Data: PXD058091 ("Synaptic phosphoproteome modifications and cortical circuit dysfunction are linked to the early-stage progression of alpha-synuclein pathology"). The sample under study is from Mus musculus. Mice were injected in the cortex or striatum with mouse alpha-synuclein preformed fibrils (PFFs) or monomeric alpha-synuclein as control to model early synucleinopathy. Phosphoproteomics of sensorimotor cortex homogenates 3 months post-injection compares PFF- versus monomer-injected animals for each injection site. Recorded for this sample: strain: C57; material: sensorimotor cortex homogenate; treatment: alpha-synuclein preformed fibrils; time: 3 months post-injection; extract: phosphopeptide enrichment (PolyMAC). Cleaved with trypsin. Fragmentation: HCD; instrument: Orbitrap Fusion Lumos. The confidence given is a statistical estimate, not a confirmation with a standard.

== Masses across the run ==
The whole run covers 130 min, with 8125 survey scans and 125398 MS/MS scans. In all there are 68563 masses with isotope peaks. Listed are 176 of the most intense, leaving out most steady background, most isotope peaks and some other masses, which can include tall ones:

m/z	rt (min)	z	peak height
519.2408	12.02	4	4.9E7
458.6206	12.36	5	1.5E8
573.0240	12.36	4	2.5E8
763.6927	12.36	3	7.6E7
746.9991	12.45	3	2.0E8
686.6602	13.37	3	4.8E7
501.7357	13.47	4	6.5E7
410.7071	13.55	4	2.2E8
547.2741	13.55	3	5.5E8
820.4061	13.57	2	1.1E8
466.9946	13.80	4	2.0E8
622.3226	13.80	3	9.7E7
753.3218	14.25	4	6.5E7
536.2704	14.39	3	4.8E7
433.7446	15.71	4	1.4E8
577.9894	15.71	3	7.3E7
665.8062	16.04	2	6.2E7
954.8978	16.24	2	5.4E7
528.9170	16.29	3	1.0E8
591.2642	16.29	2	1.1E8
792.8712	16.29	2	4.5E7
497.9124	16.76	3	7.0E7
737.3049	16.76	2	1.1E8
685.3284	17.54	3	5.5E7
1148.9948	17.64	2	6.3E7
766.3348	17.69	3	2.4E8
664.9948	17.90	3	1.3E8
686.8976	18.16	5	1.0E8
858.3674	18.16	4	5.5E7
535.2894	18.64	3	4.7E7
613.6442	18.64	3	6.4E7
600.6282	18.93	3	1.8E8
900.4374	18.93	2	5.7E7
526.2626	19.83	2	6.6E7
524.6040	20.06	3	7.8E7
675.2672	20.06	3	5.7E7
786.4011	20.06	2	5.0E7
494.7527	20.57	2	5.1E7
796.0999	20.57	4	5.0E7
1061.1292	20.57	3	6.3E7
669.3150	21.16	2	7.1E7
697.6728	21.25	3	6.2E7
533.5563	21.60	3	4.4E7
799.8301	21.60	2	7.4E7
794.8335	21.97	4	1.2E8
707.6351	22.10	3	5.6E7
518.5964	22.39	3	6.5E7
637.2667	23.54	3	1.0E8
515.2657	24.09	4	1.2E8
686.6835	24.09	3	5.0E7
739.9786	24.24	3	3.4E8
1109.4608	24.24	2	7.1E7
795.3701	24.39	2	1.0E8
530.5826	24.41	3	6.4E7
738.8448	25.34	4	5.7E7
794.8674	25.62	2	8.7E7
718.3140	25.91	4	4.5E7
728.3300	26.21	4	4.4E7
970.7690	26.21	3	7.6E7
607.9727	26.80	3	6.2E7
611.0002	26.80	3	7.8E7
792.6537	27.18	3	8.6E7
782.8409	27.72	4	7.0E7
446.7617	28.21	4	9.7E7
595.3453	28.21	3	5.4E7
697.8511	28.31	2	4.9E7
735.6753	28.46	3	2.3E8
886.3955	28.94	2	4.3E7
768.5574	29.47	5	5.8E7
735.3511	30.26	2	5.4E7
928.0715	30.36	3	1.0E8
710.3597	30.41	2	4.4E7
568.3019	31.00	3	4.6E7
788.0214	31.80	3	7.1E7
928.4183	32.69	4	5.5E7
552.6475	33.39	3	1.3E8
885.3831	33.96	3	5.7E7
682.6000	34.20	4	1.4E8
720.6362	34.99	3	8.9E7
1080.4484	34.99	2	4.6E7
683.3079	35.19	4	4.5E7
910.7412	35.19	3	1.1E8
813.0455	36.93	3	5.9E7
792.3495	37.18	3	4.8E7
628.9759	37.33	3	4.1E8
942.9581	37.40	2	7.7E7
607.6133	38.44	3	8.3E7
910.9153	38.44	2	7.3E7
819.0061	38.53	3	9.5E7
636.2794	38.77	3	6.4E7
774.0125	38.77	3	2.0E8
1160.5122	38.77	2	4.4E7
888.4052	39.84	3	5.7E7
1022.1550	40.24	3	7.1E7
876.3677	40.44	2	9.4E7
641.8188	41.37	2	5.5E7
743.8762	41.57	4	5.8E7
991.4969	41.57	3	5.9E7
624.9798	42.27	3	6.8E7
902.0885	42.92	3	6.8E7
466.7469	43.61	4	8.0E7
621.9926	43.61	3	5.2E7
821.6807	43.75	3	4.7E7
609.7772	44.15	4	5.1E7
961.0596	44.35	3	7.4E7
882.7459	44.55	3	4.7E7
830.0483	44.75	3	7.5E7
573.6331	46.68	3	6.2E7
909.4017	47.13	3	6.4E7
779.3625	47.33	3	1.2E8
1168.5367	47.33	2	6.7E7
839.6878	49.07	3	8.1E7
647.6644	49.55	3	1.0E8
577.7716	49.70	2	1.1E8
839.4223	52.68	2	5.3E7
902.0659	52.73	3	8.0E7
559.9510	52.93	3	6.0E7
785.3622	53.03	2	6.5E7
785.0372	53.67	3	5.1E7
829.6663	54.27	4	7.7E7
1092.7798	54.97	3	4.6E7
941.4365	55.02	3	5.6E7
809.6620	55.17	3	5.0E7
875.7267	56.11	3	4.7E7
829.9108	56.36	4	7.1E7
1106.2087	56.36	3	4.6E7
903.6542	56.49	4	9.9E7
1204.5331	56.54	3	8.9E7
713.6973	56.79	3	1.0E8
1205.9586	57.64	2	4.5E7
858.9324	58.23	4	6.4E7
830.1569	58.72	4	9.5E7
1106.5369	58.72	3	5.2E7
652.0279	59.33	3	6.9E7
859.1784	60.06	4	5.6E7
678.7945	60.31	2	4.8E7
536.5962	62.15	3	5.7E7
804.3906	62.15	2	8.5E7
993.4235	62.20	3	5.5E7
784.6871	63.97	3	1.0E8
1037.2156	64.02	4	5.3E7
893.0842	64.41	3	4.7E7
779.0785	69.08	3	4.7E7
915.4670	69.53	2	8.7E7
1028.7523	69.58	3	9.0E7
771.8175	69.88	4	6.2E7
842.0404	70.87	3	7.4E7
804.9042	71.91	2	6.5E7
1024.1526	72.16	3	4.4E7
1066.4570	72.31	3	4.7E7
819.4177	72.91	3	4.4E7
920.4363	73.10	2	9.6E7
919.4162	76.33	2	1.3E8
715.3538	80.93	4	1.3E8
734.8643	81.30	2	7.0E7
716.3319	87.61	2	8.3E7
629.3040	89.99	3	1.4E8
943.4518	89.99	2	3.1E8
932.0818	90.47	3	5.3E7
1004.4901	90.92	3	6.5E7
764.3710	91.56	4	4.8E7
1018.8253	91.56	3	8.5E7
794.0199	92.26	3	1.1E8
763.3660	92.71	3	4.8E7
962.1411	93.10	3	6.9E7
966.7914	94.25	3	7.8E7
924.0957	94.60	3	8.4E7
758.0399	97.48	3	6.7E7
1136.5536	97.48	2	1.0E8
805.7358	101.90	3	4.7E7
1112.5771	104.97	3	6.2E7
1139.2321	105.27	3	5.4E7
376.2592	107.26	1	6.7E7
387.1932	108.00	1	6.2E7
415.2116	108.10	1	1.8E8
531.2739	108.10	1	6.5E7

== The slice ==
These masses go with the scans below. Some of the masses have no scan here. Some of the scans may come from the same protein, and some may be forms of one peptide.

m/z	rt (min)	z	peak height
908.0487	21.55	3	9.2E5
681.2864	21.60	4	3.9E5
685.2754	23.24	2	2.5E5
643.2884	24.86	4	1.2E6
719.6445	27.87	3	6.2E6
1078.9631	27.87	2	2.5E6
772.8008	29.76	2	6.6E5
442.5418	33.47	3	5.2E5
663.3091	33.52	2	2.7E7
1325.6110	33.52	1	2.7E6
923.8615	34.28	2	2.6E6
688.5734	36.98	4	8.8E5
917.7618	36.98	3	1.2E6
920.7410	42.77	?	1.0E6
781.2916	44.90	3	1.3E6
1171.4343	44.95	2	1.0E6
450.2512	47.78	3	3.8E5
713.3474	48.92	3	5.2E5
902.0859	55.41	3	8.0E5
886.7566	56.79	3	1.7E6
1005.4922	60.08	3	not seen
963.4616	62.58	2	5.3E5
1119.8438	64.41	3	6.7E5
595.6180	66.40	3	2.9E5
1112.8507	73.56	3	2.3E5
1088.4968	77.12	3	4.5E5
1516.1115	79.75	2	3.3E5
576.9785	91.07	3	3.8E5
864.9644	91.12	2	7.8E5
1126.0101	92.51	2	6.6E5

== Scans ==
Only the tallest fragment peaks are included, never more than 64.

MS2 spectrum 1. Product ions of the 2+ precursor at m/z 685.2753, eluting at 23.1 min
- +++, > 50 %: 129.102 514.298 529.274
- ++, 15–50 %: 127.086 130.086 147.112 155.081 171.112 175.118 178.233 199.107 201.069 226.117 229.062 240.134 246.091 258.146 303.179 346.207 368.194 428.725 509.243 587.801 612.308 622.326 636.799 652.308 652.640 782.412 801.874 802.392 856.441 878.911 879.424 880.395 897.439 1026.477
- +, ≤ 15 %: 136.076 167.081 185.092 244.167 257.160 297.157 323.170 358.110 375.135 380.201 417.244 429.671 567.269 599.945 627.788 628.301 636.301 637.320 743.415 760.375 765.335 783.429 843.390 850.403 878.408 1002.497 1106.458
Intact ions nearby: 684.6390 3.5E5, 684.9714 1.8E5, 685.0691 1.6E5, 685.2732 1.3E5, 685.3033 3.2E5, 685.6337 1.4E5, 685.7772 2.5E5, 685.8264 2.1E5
Match: MNEDGLT(+79.97)PEQR
Estimated probability: 95%
Protein: Visinin-like protein 1 (Vsnl1, P62761)
Fragment matches: {"175.118": "y1", "229.062": "b2-NH3", "246.091": "b2", "303.179": "y2", "358.110": "b3-NH3", "375.135": "b3", "529.274": "y4", "612.308": "y5-H3PO4", "782.412": "y7-H3PO4", "880.395": "y7", "897.439": "y8-H3PO4", "1106.458": "y9-H2O"}

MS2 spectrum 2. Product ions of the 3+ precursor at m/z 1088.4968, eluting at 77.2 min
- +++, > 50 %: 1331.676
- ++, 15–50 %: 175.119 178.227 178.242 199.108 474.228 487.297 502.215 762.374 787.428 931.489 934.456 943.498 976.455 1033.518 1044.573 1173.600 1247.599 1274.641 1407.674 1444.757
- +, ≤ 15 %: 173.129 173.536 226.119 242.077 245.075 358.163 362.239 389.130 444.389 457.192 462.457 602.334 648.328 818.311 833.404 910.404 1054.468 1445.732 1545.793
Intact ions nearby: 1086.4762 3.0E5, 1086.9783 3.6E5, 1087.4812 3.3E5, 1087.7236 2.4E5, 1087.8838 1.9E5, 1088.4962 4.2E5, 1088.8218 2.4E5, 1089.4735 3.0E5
Match: GSDELLSGSVLSS(+79.97)PNSNMSGMVVTANGNDSKK isolated at M+1
Estimated probability: 35%
Alternatives: GSDELLSGSVLSSPNS(+79.97)NMSGMVVTANGNDSKK isolated at M+1, 10%; GSDELLSGSVLS(+79.97)SPNSNMSGMVVTANGNDSKK isolated at M+1, 10%; GSDELLS(+79.97)GSVLSSPNSNMSGMVVTANGNDSKK isolated at M+1, 10%; something unlisted, 35%
Too few site-determining ions to place the modification firmly.
Protein: Polypyrimidine tract-binding protein 2 (Ptbp2, Q91Z31), if the peptide is right
Fragment matches for the first candidate: {"242.077": "b3-H2O", "362.239": "y3", "389.130": "b4", "502.215": "b5", "648.328": "y6", "762.374": "y7", "833.404": "y8", "934.456": "y9", "1033.518": "y10", "1407.674": "y14"}

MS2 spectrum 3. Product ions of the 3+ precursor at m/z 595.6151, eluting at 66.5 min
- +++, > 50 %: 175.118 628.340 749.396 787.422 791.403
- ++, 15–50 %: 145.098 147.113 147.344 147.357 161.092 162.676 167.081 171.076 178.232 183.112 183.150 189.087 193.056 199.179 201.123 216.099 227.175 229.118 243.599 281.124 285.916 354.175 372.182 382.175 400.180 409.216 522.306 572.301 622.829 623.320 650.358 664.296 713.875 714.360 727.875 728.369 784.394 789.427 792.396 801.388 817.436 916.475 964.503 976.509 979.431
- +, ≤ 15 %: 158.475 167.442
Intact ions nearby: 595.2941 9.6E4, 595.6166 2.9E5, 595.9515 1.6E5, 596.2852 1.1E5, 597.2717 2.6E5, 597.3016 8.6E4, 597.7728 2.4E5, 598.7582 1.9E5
Match: STAS(+79.97)LTNLEHQIYAR isolated at M+1
Estimated probability: 95%
Protein: Vacuolar protein sorting 13D (Vps13d, B1ART2)
Fragment matches: {"161.092": "a2", "171.076": "b2-H2O", "175.118": "y1", "189.087": "b2", "409.216": "y3", "522.306": "y4", "572.301": "y9²⁺", "622.829": "y10²⁺", "650.358": "y5", "713.875": "y12-H3PO4²⁺", "749.396": "y13-H3PO4²⁺", "787.422": "y6", "916.475": "y7", "979.431": "b9-H2O"}

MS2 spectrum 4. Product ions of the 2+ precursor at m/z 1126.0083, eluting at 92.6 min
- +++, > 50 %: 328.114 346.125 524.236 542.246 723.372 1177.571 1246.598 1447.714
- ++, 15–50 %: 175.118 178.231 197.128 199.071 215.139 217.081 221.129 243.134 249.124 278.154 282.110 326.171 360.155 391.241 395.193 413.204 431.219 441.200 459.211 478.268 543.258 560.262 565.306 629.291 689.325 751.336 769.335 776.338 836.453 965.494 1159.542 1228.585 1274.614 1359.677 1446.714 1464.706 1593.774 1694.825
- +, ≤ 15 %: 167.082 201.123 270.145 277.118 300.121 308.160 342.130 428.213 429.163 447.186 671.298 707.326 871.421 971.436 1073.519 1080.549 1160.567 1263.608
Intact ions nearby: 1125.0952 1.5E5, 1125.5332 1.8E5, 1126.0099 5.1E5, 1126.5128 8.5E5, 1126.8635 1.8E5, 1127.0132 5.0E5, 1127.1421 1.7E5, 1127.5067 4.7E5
Match: ESELTFSLS(+79.97)PDELGTSSIMK
Estimated probability: 99%
Protein: Vacuolar protein sorting 13D (Vps13d, B1ART2)
Fragment matches: {"197.128": "LT-H2O internal", "199.071": "b2-H2O", "201.123": "SL internal", "215.139": "LT internal", "217.081": "b2", "221.129": "TF-CO internal", "243.134": "EL internal", "249.124": "TF internal", "278.154": "y2", "328.114": "b3-H2O", "342.130": "PDE internal", "346.125": "b3", "391.241": "y3", "441.200": "b4-H2O", "459.211": "b4", "478.268": "y4", "542.246": "b5-H2O", "560.262": "b5", "565.306": "y5", "689.325": "b6-H2O", "707.326": "b6", "723.372": "y7", "776.338": "b7-H2O", "836.453": "y8", "965.494": "y9", "1073.519": "b10-H3PO4", "1160.567": "y11-NH3", "1177.571": "y11", "1246.598": "y12-H3PO4", "1359.677": "y13-H3PO4", "1446.714": "y14-H3PO4", "1447.714": "y14-H3PO4 M+1", "1593.774": "y15-H3PO4", "1694.825": "y16-H3PO4"}

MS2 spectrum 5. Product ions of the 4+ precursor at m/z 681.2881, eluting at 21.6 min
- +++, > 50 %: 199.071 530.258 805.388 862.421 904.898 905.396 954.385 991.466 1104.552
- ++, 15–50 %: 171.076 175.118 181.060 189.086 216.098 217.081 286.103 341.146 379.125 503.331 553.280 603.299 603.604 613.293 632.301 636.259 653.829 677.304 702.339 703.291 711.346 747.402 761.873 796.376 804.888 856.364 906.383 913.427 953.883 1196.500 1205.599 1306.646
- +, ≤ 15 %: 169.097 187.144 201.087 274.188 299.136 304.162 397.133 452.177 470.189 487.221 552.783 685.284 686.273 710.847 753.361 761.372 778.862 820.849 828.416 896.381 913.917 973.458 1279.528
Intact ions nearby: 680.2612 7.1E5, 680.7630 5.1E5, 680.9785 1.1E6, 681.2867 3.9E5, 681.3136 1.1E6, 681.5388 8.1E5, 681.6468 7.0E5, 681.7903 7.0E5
Match: SQEGTAEIPAEC(+57.02)QEEHSKT(+79.97)PEER
Estimated probability: 85%
Alternatives: something unlisted, 15%
Protein: 182 kDa tankyrase-1-binding protein (Tnks1bp1, P58871)
Fragment matches: {"175.118": "y1", "199.071": "b2-NH3", "216.098": "b2", "304.162": "y2", "530.258": "y4", "613.293": "y5-H3PO4", "636.259": "y15³⁺", "685.284": "b7-H2O", "703.291": "b7", "820.849": "y13-H3PO4²⁺", "828.416": "y7-H3PO4", "856.364": "y14-H3PO4²⁺", "904.898": "y15-H3PO4²⁺", "905.396": "y15-H3PO4²⁺ M+1", "913.427": "b9", "953.883": "y15²⁺", "954.385": "y15²⁺ M+1"}
Further peaks fit a co-eluting peptide: ESSESTNTTIEDEDTKVR, 3+, precursor 680.98. Ions: b2 217.081, y2 274.188, y4 503.331, y6 747.402, y7 862.421, y8 991.466, y9 1104.552, y10 1205.599, y11 1306.646

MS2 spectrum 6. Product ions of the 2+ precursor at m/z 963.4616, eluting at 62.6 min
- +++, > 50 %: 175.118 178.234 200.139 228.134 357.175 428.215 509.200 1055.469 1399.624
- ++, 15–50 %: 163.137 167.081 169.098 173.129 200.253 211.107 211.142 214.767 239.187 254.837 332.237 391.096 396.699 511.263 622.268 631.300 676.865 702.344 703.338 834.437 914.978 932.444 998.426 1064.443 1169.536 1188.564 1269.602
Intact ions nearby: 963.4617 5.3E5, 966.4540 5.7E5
Match: not identified
A peptide near this m/z would explain some peaks: NLEAVETLGSTSTIC(+57.02)SDK, 2+, precursor 962.96. Ions: b2 228.134, b3 357.175, b4 428.215, y4 509.200, y10 1055.469, y12 1269.602

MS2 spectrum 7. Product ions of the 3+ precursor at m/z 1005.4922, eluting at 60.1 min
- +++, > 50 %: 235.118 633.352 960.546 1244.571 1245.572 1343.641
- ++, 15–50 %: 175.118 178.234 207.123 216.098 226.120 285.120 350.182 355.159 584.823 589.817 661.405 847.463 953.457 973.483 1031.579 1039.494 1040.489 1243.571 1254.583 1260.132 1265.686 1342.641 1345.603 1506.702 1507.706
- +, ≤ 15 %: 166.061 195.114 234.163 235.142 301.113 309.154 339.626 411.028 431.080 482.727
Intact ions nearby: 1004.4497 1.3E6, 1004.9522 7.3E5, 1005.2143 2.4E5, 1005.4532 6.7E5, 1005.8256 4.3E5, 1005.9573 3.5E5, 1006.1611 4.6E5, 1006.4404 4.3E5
Match: SQS(+79.97)LPHSATVTLSGTSDPHALADSALSKR
Estimated probability: 25%
Alternatives: SQSLPHSATVTLS(+79.97)GTSDPHALADSALSKR, 20%; SQSLPHSATVTLSGTS(+79.97)DPHALADSALSKR, 15%; SQSLPHSATVTLSGT(+79.97)SDPHALADSALSKR, 10%; something unlisted, 30%
Too few site-determining ions to place the modification firmly.
Protein: TBC1 domain family member 22A (Tbc1d22a, Q8R5A6), if the peptide is right
Fragment matches for the first candidate: {"175.118": "y1", "216.098": "b2", "285.120": "b3-H3PO4", "584.823": "y11²⁺", "633.352": "y12²⁺", "661.405": "y6", "847.463": "y8", "960.546": "y9", "1031.579": "y10", "1260.132": "y25²⁺", "1265.686": "y12"}

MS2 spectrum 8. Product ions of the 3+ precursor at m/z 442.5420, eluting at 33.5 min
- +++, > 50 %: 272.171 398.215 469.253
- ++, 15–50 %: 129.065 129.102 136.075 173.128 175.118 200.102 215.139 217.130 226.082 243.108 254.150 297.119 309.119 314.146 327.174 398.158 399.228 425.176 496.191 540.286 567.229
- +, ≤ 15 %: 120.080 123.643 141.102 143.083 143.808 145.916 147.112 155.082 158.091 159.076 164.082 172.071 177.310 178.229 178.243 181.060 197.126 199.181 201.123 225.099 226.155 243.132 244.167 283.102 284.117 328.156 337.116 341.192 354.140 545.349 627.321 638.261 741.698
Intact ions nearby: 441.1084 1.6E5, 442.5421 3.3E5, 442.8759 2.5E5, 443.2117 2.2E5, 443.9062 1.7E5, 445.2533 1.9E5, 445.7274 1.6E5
Match: ASLLESSAAGS(+79.97)PR
Estimated probability: 99%
Protein: A-kinase anchor protein 5 (Akap5, D3YVF0)
Fragment matches: {"129.065": "AG internal", "143.083": "AA internal", "158.091": "y1-NH3", "159.076": "b2", "173.128": "SL-CO internal", "175.118": "y1", "200.102": "AAG internal", "201.123": "SL internal", "215.139": "LE-CO internal", "243.132": "LE internal", "244.167": "a3", "254.150": "b3-H2O", "272.171": "y2", "284.117": "y5²⁺", "341.192": "y3-H3PO4", "398.158": "y8-NH3²⁺", "398.215": "y4-H3PO4", "469.253": "y5-H3PO4", "496.191": "y4", "540.286": "y6-H3PO4", "567.229": "y5", "627.321": "y7-H3PO4", "638.261": "y6"}

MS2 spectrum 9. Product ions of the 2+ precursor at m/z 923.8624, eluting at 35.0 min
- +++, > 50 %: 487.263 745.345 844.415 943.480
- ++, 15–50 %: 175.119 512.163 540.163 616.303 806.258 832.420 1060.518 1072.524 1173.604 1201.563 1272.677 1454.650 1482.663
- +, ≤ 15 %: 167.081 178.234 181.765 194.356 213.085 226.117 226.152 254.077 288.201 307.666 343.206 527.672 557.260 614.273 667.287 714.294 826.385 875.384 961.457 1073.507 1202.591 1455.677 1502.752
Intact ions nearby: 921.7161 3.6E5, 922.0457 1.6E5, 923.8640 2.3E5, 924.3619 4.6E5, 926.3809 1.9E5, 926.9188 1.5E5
Match: VPS(+79.97)S(+79.97)DEEVVEEPQSR
Estimated probability: 99%
Protein: 182 kDa tankyrase-1-binding protein (Tnks1bp1, P58871)
Fragment matches: {"175.119": "y1", "226.117": "PQ internal", "487.263": "y4", "616.303": "y5", "745.345": "y6", "806.258": "b7-H3PO4", "844.415": "y7", "943.480": "y8", "1072.524": "y9", "1201.563": "y10"}

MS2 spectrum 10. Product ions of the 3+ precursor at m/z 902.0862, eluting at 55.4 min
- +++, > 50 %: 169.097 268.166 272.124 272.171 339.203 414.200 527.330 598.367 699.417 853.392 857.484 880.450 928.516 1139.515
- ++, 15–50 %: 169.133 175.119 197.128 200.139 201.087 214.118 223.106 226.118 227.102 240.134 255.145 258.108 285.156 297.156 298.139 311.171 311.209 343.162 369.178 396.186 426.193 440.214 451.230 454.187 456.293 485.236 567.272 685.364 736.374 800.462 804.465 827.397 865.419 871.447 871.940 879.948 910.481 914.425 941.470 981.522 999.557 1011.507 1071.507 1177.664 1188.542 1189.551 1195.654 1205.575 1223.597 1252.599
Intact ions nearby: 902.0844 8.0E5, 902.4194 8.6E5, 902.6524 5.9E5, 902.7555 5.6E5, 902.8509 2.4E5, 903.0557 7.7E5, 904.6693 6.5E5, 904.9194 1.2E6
Match: no peptide assigned

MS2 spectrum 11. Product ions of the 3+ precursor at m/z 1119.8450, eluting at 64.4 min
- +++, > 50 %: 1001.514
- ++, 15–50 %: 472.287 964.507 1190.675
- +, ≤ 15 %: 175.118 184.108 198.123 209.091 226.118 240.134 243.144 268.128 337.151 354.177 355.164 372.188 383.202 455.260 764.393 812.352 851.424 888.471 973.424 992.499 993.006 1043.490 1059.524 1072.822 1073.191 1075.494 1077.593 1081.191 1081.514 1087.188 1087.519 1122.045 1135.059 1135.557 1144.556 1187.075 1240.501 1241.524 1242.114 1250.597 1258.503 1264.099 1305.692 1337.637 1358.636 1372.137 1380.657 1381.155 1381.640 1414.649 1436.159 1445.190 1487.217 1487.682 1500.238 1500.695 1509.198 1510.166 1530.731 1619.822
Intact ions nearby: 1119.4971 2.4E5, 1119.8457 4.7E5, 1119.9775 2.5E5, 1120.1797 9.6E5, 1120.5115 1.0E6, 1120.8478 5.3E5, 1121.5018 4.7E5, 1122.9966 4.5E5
Match: NKEQSEQETS(+79.97)DPERGQEDLILSYEPVTR
Estimated probability: 55%
Alternatives: NKEQSEQET(+79.97)SDPERGQEDLILSYEPVTR, 35%; NKEQS(+79.97)EQETSDPERGQEDLILSYEPVTR, 10%
Too few site-determining ions to place the modification firmly.
Protein: Discs large MAGUK scaffold protein 2 (Dlg2, E9Q2L2)
Fragment matches for the first candidate: {"175.118": "y1", "226.118": "b2-NH3", "243.144": "b2", "354.177": "b3-H2O", "355.164": "b3-NH3", "372.188": "b3", "383.202": "PER internal", "455.260": "y4-NH3", "472.287": "y4", "764.393": "y6", "851.424": "y7", "888.471": "y15²⁺", "964.507": "y8", "973.424": "b8", "993.006": "y17-NH3²⁺", "1001.514": "y17²⁺", "1077.593": "y9", "1087.188": "p-H3PO4³⁺", "1087.519": "p-H3PO4³⁺ M+1", "1190.675": "y10", "1305.692": "y11", "1380.657": "y24-H3PO4²⁺", "1381.155": "y24-H3PO4²⁺ M+1", "1509.198": "y26-H3PO4²⁺", "1619.822": "y14"}

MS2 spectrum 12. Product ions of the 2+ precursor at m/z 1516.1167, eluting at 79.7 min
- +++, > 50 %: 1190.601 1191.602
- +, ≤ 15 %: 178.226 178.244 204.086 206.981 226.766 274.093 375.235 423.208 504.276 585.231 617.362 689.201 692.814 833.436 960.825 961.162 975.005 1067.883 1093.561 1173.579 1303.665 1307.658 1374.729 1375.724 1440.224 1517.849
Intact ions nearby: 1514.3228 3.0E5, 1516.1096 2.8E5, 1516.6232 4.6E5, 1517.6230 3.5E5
Match: AGAS(+79.97)EGEDEDDAADEDALPPYSELELSR
Estimated probability: 90%
Protein: Immunoglobulin-like domain-containing receptor 2 (Ildr2, B5TVM2)
Fragment matches: {"375.235": "y3", "504.276": "y4", "617.362": "y5", "833.436": "y7", "1093.561": "y9", "1173.579": "y10-NH3", "1190.601": "y10", "1191.602": "y10 M+1", "1374.729": "y12", "1375.724": "y12 M+1"}

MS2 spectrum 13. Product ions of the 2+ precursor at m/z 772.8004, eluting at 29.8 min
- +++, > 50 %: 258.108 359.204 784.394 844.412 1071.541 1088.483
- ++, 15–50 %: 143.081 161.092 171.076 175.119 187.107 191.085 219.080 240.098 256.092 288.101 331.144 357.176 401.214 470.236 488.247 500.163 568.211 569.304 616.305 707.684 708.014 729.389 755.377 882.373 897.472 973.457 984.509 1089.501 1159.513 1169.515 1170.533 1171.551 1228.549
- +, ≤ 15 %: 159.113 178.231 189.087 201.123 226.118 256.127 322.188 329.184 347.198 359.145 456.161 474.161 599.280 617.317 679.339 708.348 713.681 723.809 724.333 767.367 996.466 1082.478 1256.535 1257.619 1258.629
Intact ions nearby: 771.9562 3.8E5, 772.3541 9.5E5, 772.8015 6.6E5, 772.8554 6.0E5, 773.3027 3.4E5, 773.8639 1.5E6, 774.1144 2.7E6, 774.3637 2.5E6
Match: SMS(+79.97)ADEDLQEPSR
Estimated probability: 98%
Protein: Negative elongation factor E (Nelfe, P19426)
Fragment matches: {"175.119": "y1", "191.085": "a2", "219.080": "b2", "288.101": "b3-H3PO4", "357.176": "DLQ internal", "359.204": "y3", "470.236": "y4-H2O", "474.161": "b5-H3PO4", "488.247": "y4", "599.280": "y5-NH3", "616.305": "y5", "723.809": "p-H3PO4²⁺", "729.389": "y6", "844.412": "y7", "973.457": "y8", "1088.483": "y9", "1159.513": "y10", "1228.549": "y11-H3PO4"}

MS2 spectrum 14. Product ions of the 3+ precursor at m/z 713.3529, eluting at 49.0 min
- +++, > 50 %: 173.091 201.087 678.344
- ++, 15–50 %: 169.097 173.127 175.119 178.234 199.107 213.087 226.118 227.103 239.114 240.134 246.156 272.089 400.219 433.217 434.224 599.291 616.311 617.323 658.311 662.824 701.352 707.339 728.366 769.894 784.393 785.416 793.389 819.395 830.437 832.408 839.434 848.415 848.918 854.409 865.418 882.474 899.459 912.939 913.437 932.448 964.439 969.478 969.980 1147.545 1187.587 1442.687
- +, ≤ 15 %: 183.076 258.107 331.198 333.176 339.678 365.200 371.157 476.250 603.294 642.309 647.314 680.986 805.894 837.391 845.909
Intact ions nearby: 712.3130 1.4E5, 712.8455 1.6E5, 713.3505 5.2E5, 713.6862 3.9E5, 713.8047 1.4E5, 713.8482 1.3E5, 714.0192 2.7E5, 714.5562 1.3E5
Match: EALEQKDREDFVPFTGEK
Estimated probability: 90%
Protein: Tropomodulin-2 (Tmod2, Q9JKK7)
Fragment matches: {"173.091": "a2", "183.076": "b2-H2O", "201.087": "b2", "333.176": "y3", "339.678": "y6²⁺", "434.224": "y4", "662.824": "y11²⁺", "678.344": "y6", "707.339": "p-H2O³⁺", "784.393": "y13²⁺", "848.415": "y14²⁺", "848.918": "y14²⁺ M+1", "912.939": "y15²⁺", "913.437": "y15²⁺ M+1", "969.478": "y16²⁺", "969.980": "y16²⁺ M+1", "1442.687": "b12-H2O"}

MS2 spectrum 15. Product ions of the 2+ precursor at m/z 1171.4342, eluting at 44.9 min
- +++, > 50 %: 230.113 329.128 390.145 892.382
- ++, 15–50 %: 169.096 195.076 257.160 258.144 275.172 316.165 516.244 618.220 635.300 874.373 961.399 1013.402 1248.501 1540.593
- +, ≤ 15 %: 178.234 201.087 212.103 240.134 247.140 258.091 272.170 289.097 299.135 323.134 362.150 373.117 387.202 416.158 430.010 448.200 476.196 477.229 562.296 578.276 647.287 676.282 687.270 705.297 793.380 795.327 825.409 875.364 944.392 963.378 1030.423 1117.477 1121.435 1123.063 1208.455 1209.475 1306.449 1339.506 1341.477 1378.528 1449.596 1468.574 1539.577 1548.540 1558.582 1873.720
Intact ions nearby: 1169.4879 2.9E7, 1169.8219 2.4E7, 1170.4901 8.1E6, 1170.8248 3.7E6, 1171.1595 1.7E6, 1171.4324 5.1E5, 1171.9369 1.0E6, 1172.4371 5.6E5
Match: TQC(+57.02)PAFAEMSC(+57.02)S(+79.97)PC(+57.02)GTSDQK
Estimated probability: 98%
Protein: HECT domain E3 ubiquitin protein ligase 4 (Hectd4, E9Q2E4)
Fragment matches: {"169.096": "PA internal", "201.087": "AE internal", "212.103": "b2-H2O", "230.113": "b2", "257.160": "y2-H2O", "258.091": "C(+57.02)P internal", "258.144": "y2-NH3", "275.172": "y2", "289.097": "QC(+57.02) internal", "316.165": "PAF internal", "329.128": "C(+57.02)PA internal", "362.150": "a3", "373.117": "b3-NH3", "387.202": "PAFA internal", "390.145": "b3", "416.158": "PC(+57.02)GT internal", "476.196": "C(+57.02)PAF internal", "477.229": "y4", "516.244": "PAFAE internal", "578.276": "y5", "618.220": "PC(+57.02)GTSD internal", "635.300": "y6", "647.287": "PAFAEM internal", "705.297": "b6", "795.327": "y7", "874.373": "y8-H2O", "875.364": "y8-NH3", "892.382": "y8", "961.399": "y9-H3PO4", "1121.435": "y10-H3PO4", "1208.455": "y11-H3PO4", "1306.449": "y11", "1339.506": "y12-H3PO4", "1539.577": "y14-H3PO4"}

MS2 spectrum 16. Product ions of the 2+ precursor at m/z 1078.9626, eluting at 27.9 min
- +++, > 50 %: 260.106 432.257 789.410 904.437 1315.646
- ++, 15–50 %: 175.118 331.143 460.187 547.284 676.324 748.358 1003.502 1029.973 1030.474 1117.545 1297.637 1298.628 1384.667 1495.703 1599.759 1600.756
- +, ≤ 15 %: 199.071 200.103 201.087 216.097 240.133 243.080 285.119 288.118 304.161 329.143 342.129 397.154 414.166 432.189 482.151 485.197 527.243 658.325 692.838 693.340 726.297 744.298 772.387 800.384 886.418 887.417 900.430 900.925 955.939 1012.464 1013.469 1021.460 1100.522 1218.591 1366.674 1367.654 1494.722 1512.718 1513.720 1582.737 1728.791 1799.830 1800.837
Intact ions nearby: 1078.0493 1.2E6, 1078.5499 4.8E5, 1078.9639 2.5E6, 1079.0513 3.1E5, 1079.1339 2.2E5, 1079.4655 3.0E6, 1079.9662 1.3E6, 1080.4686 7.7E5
Match: MQAESQS(+79.97)PTNVDLEDKER
Estimated probability: 99%
Protein: 182 kDa tankyrase-1-binding protein (Tnks1bp1, P58871)
Fragment matches: {"175.118": "y1", "200.103": "QA internal", "201.087": "AE internal", "216.097": "SQ internal", "243.080": "b2-NH3", "260.106": "b2", "288.118": "AES internal", "304.161": "y2", "329.143": "QAE internal", "331.143": "b3", "432.189": "a4", "432.257": "y3", "460.187": "b4", "527.243": "PTNVD internal", "547.284": "y4", "658.325": "y11²⁺", "676.324": "y5", "692.838": "y12-H3PO4²⁺", "693.340": "y12-H3PO4²⁺ M+1", "744.298": "b7-H3PO4", "772.387": "y6-NH3", "789.410": "y6", "800.384": "y14-H3PO4²⁺", "886.418": "y7-H2O", "887.417": "y7-NH3", "900.430": "y16-H3PO4²⁺", "900.925": "y16-H3PO4²⁺ M+1", "904.437": "y7", "1003.502": "y8", "1029.973": "p-H3PO4²⁺", "1030.474": "p-H3PO4²⁺ M+1", "1100.522": "y9-NH3", "1117.545": "y9", "1218.591": "y10", "1297.637": "y11-H2O", "1298.628": "y11-NH3", "1315.646": "y11", "1384.667": "y12-H3PO4", "1512.718": "y13-H3PO4", "1513.720": "y13-H3PO4 M+1", "1599.759": "y14-H3PO4", "1600.756": "y14-H3PO4 M+1", "1728.791": "y15-H3PO4", "1799.830": "y16-H3PO4", "1800.837": "y16-H3PO4 M+1"}

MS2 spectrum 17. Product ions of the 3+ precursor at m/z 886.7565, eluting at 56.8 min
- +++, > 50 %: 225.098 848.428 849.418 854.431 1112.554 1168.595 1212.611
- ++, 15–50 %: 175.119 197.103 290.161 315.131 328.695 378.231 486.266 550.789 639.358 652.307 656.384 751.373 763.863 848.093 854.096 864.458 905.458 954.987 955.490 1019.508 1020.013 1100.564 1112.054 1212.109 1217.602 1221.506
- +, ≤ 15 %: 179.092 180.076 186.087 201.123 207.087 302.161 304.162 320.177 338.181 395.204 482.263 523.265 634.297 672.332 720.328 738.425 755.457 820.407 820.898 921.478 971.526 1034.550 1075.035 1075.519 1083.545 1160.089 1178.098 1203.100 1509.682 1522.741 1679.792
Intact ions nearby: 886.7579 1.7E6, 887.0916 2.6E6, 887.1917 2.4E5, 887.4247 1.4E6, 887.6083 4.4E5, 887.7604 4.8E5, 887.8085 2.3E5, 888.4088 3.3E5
Match: HSLGQEVIGIGGS(+79.97)QDESEVPVRER
Estimated probability: 99%
Protein: 182 kDa tankyrase-1-binding protein (Tnks1bp1, P58871)
Fragment matches: {"175.119": "y1", "186.087": "GQ internal", "197.103": "a2", "201.123": "SL internal", "207.087": "b2-H2O", "225.098": "b2", "304.162": "y2", "315.131": "GQE internal", "328.695": "y5²⁺", "338.181": "b3", "378.231": "y6²⁺", "395.204": "b4", "486.266": "y8²⁺", "523.265": "b5", "550.789": "y9²⁺", "634.297": "b6-H2O", "639.358": "y5-NH3", "652.307": "b6", "656.384": "y5", "672.332": "y11²⁺", "738.425": "y6-NH3", "751.373": "b7", "755.457": "y6", "763.863": "y14-H3PO4²⁺", "820.407": "y15-H3PO4²⁺", "854.096": "p-H3PO4³⁺", "854.431": "p-H3PO4³⁺ M+1", "864.458": "b8", "905.458": "y17-H3PO4²⁺", "921.478": "b9", "954.987": "y18-H3PO4²⁺", "955.490": "y18-H3PO4²⁺ M+1", "971.526": "y8", "1019.508": "y19-H3PO4²⁺", "1020.013": "y19-H3PO4²⁺ M+1", "1034.550": "b10", "1083.545": "y9-NH3", "1100.564": "y9", "1112.054": "y21-H3PO4²⁺", "1112.554": "y21-H3PO4²⁺ M+1", "1168.595": "y22-H3PO4²⁺", "1212.109": "y23-H3PO4²⁺", "1212.611": "y23-H3PO4²⁺ M+1"}

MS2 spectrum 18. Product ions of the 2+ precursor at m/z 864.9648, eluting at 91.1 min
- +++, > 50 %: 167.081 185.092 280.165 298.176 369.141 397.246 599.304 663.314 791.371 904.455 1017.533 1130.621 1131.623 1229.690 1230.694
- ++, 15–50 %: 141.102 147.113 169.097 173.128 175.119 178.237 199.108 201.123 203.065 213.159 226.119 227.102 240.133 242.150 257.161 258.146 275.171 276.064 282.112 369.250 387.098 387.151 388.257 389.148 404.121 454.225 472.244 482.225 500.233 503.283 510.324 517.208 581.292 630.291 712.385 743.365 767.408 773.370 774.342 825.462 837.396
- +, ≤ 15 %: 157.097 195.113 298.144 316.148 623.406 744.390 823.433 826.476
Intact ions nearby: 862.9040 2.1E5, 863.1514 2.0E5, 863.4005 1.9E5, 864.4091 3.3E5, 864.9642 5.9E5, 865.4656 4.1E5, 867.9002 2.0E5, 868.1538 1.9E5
Match: SDPSIVLLLQC(+57.02)DIQK
Estimated probability: 99%
Protein: Visinin-like protein 1 (Vsnl1, P62761)
Fragment matches: {"147.113": "y1", "157.097": "PS-CO internal", "167.081": "PS-H2O internal", "173.128": "SI-CO internal", "185.092": "PS internal", "201.123": "SI internal", "203.065": "b2", "213.159": "IV internal", "242.150": "LQ internal", "257.161": "y2-H2O", "258.146": "y2-NH3", "275.171": "y2", "276.064": "C(+57.02)D internal", "280.165": "PSI-H2O internal", "282.112": "b3-H2O", "298.176": "PSI internal", "369.141": "b4-H2O", "387.151": "b4", "388.257": "y3", "389.148": "C(+57.02)DI internal", "397.246": "PSIV internal", "404.121": "QC(+57.02)D internal", "472.244": "a5", "482.225": "b5-H2O", "500.233": "b5", "503.283": "y4", "517.208": "LQC(+57.02)D internal", "581.292": "b6-H2O", "599.304": "b6", "663.314": "y5", "712.385": "b7", "773.370": "y6-H2O", "774.342": "y6-NH3", "791.371": "y6", "825.462": "b8", "904.455": "y7", "1017.533": "y8", "1130.621": "y9", "1131.623": "y9 M+1", "1229.690": "y10", "1230.694": "y10 M+1"}

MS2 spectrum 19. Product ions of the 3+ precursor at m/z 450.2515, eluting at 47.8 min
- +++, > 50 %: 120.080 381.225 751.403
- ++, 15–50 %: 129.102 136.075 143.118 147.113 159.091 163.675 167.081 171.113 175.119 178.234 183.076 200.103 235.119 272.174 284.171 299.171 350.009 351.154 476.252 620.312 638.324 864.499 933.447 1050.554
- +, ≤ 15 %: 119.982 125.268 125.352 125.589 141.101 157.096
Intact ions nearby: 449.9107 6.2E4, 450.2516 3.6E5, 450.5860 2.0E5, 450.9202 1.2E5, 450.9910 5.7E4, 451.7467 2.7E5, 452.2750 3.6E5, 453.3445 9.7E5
Match: VAQWLIQEPHK
Estimated probability: 99%
Protein: Adenosine kinase (Adk, P55264)
Fragment matches: {"129.102": "y1-H2O", "143.118": "a2", "147.113": "y1", "159.091": "immonium W", "171.113": "b2", "200.103": "AQ internal", "235.119": "PH internal", "284.171": "y2", "299.171": "b3", "381.225": "y3", "620.312": "y5-H2O", "638.324": "y5", "751.403": "y6", "864.499": "y7"}

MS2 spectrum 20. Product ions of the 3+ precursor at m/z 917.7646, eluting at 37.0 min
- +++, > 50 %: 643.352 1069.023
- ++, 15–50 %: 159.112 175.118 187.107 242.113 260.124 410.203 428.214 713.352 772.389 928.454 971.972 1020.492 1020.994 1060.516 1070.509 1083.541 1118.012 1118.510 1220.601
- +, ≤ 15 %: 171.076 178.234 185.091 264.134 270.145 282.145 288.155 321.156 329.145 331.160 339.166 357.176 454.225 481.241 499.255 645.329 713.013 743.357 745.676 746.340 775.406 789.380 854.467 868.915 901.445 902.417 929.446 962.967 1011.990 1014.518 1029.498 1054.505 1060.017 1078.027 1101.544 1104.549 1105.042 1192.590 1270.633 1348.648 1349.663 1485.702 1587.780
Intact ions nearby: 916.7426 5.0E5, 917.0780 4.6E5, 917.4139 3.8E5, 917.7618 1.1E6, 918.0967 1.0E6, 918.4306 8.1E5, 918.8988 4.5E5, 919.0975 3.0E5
Match: SVTSAAPPSPATTHQHS(+79.97)LEEPSNGIR
Estimated probability: 99%
Protein: A-kinase anchor protein 5 (Akap5, D3YVF0)
Fragment matches: {"159.112": "a2", "175.118": "y1", "185.091": "PS internal", "187.107": "b2", "242.113": "TSA-H2O internal", "260.124": "TSA internal", "264.134": "PPS-H2O internal", "270.145": "b3-H2O", "282.145": "PPS internal", "288.155": "b3", "331.160": "TSAA internal", "357.176": "b4-H2O", "428.214": "b5-H2O", "499.255": "b6-H2O", "643.352": "y6", "743.357": "y13-H3PO4²⁺", "772.389": "y7", "928.454": "y17-H3PO4²⁺", "971.972": "y18-H3PO4²⁺", "1014.518": "y9", "1020.492": "y19-H3PO4²⁺", "1020.994": "y19-H3PO4²⁺ M+1", "1054.505": "b21-H3PO4²⁺", "1069.023": "y20-H3PO4²⁺", "1083.541": "y10-H3PO4", "1104.549": "y21-H3PO4²⁺", "1105.042": "y21-H3PO4²⁺ M+1", "1118.012": "y20²⁺", "1118.510": "y20²⁺ M+1", "1220.601": "y11-H3PO4", "1348.648": "y12-H3PO4"}

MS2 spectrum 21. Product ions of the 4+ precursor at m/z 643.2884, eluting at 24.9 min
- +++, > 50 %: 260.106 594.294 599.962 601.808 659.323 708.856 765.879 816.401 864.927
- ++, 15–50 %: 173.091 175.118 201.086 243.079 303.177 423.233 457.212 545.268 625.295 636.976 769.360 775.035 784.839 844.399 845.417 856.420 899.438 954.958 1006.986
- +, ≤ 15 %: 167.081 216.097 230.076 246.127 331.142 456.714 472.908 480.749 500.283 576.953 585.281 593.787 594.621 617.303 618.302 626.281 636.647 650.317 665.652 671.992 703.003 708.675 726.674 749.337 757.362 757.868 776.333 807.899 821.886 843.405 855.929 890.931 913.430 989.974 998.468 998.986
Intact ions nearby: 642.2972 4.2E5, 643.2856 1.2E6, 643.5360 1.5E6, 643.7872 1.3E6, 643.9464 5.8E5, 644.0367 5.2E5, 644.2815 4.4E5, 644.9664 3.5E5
Relative to scan 16, the neutral mass is about 413.21 Da heavier. The peaks in common include scan 16's b2, b3 and y1. Shifted by that mass, divided by the ion's charge: scan 16's y11²⁺ to 864.927 (y14²⁺ here).
Match: MQAESQS(+79.97)PTNVDLEDKEREQR
Estimated probability: 95%
Protein: 182 kDa tankyrase-1-binding protein (Tnks1bp1, P58871)
Fragment matches: {"173.091": "AE-CO internal", "175.118": "y1", "201.086": "AE internal", "216.097": "SQ internal", "243.079": "b2-NH3", "260.106": "b2", "303.177": "y2", "331.142": "b3", "423.233": "y6²⁺", "472.908": "y11³⁺", "480.749": "y7²⁺", "545.268": "y8²⁺", "576.953": "y14³⁺", "601.808": "y9²⁺", "650.317": "y10-H2O²⁺", "659.323": "y10²⁺", "708.856": "y11²⁺", "757.362": "y12-NH3²⁺", "757.868": "y12-NH3²⁺ M+1", "765.879": "y12²⁺", "816.401": "y13²⁺", "855.929": "y14-H2O²⁺", "856.420": "y14-NH3²⁺", "864.927": "y14²⁺", "899.438": "y15-H3PO4²⁺", "1006.986": "y17-H3PO4²⁺"}

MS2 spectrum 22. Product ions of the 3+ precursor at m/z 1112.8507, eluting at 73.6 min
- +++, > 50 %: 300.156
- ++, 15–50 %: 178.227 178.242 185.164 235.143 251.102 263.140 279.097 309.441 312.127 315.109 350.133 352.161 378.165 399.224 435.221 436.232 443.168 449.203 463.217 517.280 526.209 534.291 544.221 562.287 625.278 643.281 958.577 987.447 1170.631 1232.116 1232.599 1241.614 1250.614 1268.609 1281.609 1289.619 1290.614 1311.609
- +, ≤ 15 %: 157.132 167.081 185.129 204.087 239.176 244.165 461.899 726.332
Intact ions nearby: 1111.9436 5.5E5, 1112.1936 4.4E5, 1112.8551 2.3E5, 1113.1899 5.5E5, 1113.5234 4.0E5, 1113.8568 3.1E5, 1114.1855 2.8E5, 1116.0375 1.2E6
Match: LADYVVPGC(+57.02)QTVLS(+79.97)PTASEPDTTLTKTS(+79.97)PK
Estimated probability: 30%
Alternatives: LADYVVPGC(+57.02)QTVLSPTAS(+79.97)EPDTTLTKTS(+79.97)PK, 5%; something unlisted, 65%
Too few site-determining ions to place the modification firmly.
Protein: HECT domain E3 ubiquitin protein ligase 4 (Hectd4, E9Q2E4), if the peptide is right
Fragment matches for the first candidate: {"157.132": "a2", "185.129": "b2", "244.165": "y2", "300.156": "b3", "315.109": "PGC(+57.02) internal", "350.133": "ADY internal", "378.165": "DYV internal", "435.221": "a4", "443.168": "PGC(+57.02)Q internal", "449.203": "ADYV internal", "463.217": "b4", "534.291": "a5", "544.221": "PGC(+57.02)QT internal", "562.287": "b5", "643.281": "PGC(+57.02)QTV internal", "1170.631": "y11-H3PO4", "1250.614": "y11-H2O", "1268.609": "y11", "1289.619": "y24-H3PO4²⁺"}

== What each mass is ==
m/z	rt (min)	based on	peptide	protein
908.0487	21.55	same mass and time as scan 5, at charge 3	SQEGTAEIPAEC(+57.02)QEEHSKT(+79.97)PEER	Tnks1bp1
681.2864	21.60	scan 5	SQEGTAEIPAEC(+57.02)QEEHSKT(+79.97)PEER	Tnks1bp1
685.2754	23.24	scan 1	MNEDGLT(+79.97)PEQR	Vsnl1
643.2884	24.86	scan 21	MQAESQS(+79.97)PTNVDLEDKEREQR	Tnks1bp1
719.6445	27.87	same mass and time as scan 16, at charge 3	MQAESQS(+79.97)PTNVDLEDKER	Tnks1bp1
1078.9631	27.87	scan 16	MQAESQS(+79.97)PTNVDLEDKER	Tnks1bp1
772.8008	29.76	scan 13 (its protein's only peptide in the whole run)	SMS(+79.97)ADEDLQEPSR	Nelfe (rests on one peptide)
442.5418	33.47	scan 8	ASLLESSAAGS(+79.97)PR	Akap5
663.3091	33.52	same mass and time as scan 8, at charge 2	ASLLESSAAGS(+79.97)PR	Akap5
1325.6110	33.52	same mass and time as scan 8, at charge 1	ASLLESSAAGS(+79.97)PR	Akap5
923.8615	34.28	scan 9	VPS(+79.97)S(+79.97)DEEVVEEPQSR	Tnks1bp1
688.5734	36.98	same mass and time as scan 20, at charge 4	SVTSAAPPSPATTHQHS(+79.97)LEEPSNGIR	Akap5
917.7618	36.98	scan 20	SVTSAAPPSPATTHQHS(+79.97)LEEPSNGIR	Akap5
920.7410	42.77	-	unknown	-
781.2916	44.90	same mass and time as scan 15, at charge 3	TQC(+57.02)PAFAEMSC(+57.02)S(+79.97)PC(+57.02)GTSDQK	Hectd4
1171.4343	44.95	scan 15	TQC(+57.02)PAFAEMSC(+57.02)S(+79.97)PC(+57.02)GTSDQK	Hectd4
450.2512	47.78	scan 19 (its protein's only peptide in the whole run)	VAQWLIQEPHK	Adk (rests on one peptide)
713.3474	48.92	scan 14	EALEQKDREDFVPFTGEK	Tmod2
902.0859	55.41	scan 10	unknown	-
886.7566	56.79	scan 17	HSLGQEVIGIGGS(+79.97)QDESEVPVRER	Tnks1bp1
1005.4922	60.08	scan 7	SQS(+79.97)LPHSATVTLSGTSDPHALADSALSKR (only a guess)	Tbc1d22a, if the peptide is right
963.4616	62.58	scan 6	unknown	-
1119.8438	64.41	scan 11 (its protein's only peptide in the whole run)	NKEQSEQETS(+79.97)DPERGQEDLILSYEPVTR (site uncertain)	Dlg2 (rests on one peptide)
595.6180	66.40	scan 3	STAS(+79.97)LTNLEHQIYAR isolated at M+1	Vps13d
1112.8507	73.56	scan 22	LADYVVPGC(+57.02)QTVLS(+79.97)PTASEPDTTLTKTS(+79.97)PK (only a guess)	Hectd4, if the peptide is right
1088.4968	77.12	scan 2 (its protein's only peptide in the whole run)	GSDELLSGSVLSS(+79.97)PNSNMSGMVVTANGNDSKK isolated at M+1 (only a guess)	Ptbp2, if the peptide is right (rests on one peptide)
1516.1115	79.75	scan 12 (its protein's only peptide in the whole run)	AGAS(+79.97)EGEDEDDAADEDALPPYSELELSR	Ildr2 (rests on one peptide)
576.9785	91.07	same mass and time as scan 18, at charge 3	SDPSIVLLLQC(+57.02)DIQK	Vsnl1
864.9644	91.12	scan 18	SDPSIVLLLQC(+57.02)DIQK	Vsnl1
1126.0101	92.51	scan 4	ESELTFSLS(+79.97)PDELGTSSIMK	Vps13d

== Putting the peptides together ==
- Scans 1 and 18: 2 peptides of Visinin-like protein 1 (Vsnl1, P62761). These scans cover residues 140-150 and 177-191 of its 191 residues.
- Scans 3 and 4: 2 peptides of Vacuolar protein sorting 13D (Vps13d, B1ART2). These scans cover residues 1506-1525 and 2862-2876 of its 4390 residues.
- Scans 5, 9, 16, 17 and 21: 5 peptides of 182 kDa tankyrase-1-binding protein (Tnks1bp1, P58871). These scans cover residues 220-242, 795-818, 1057-1077 and 1609-1623 of its 1720 residues.
- Scans 8 and 20: 2 peptides of A-kinase anchor protein 5 (Akap5, D3YVF0). These scans cover residues 241-279 of its 745 residues.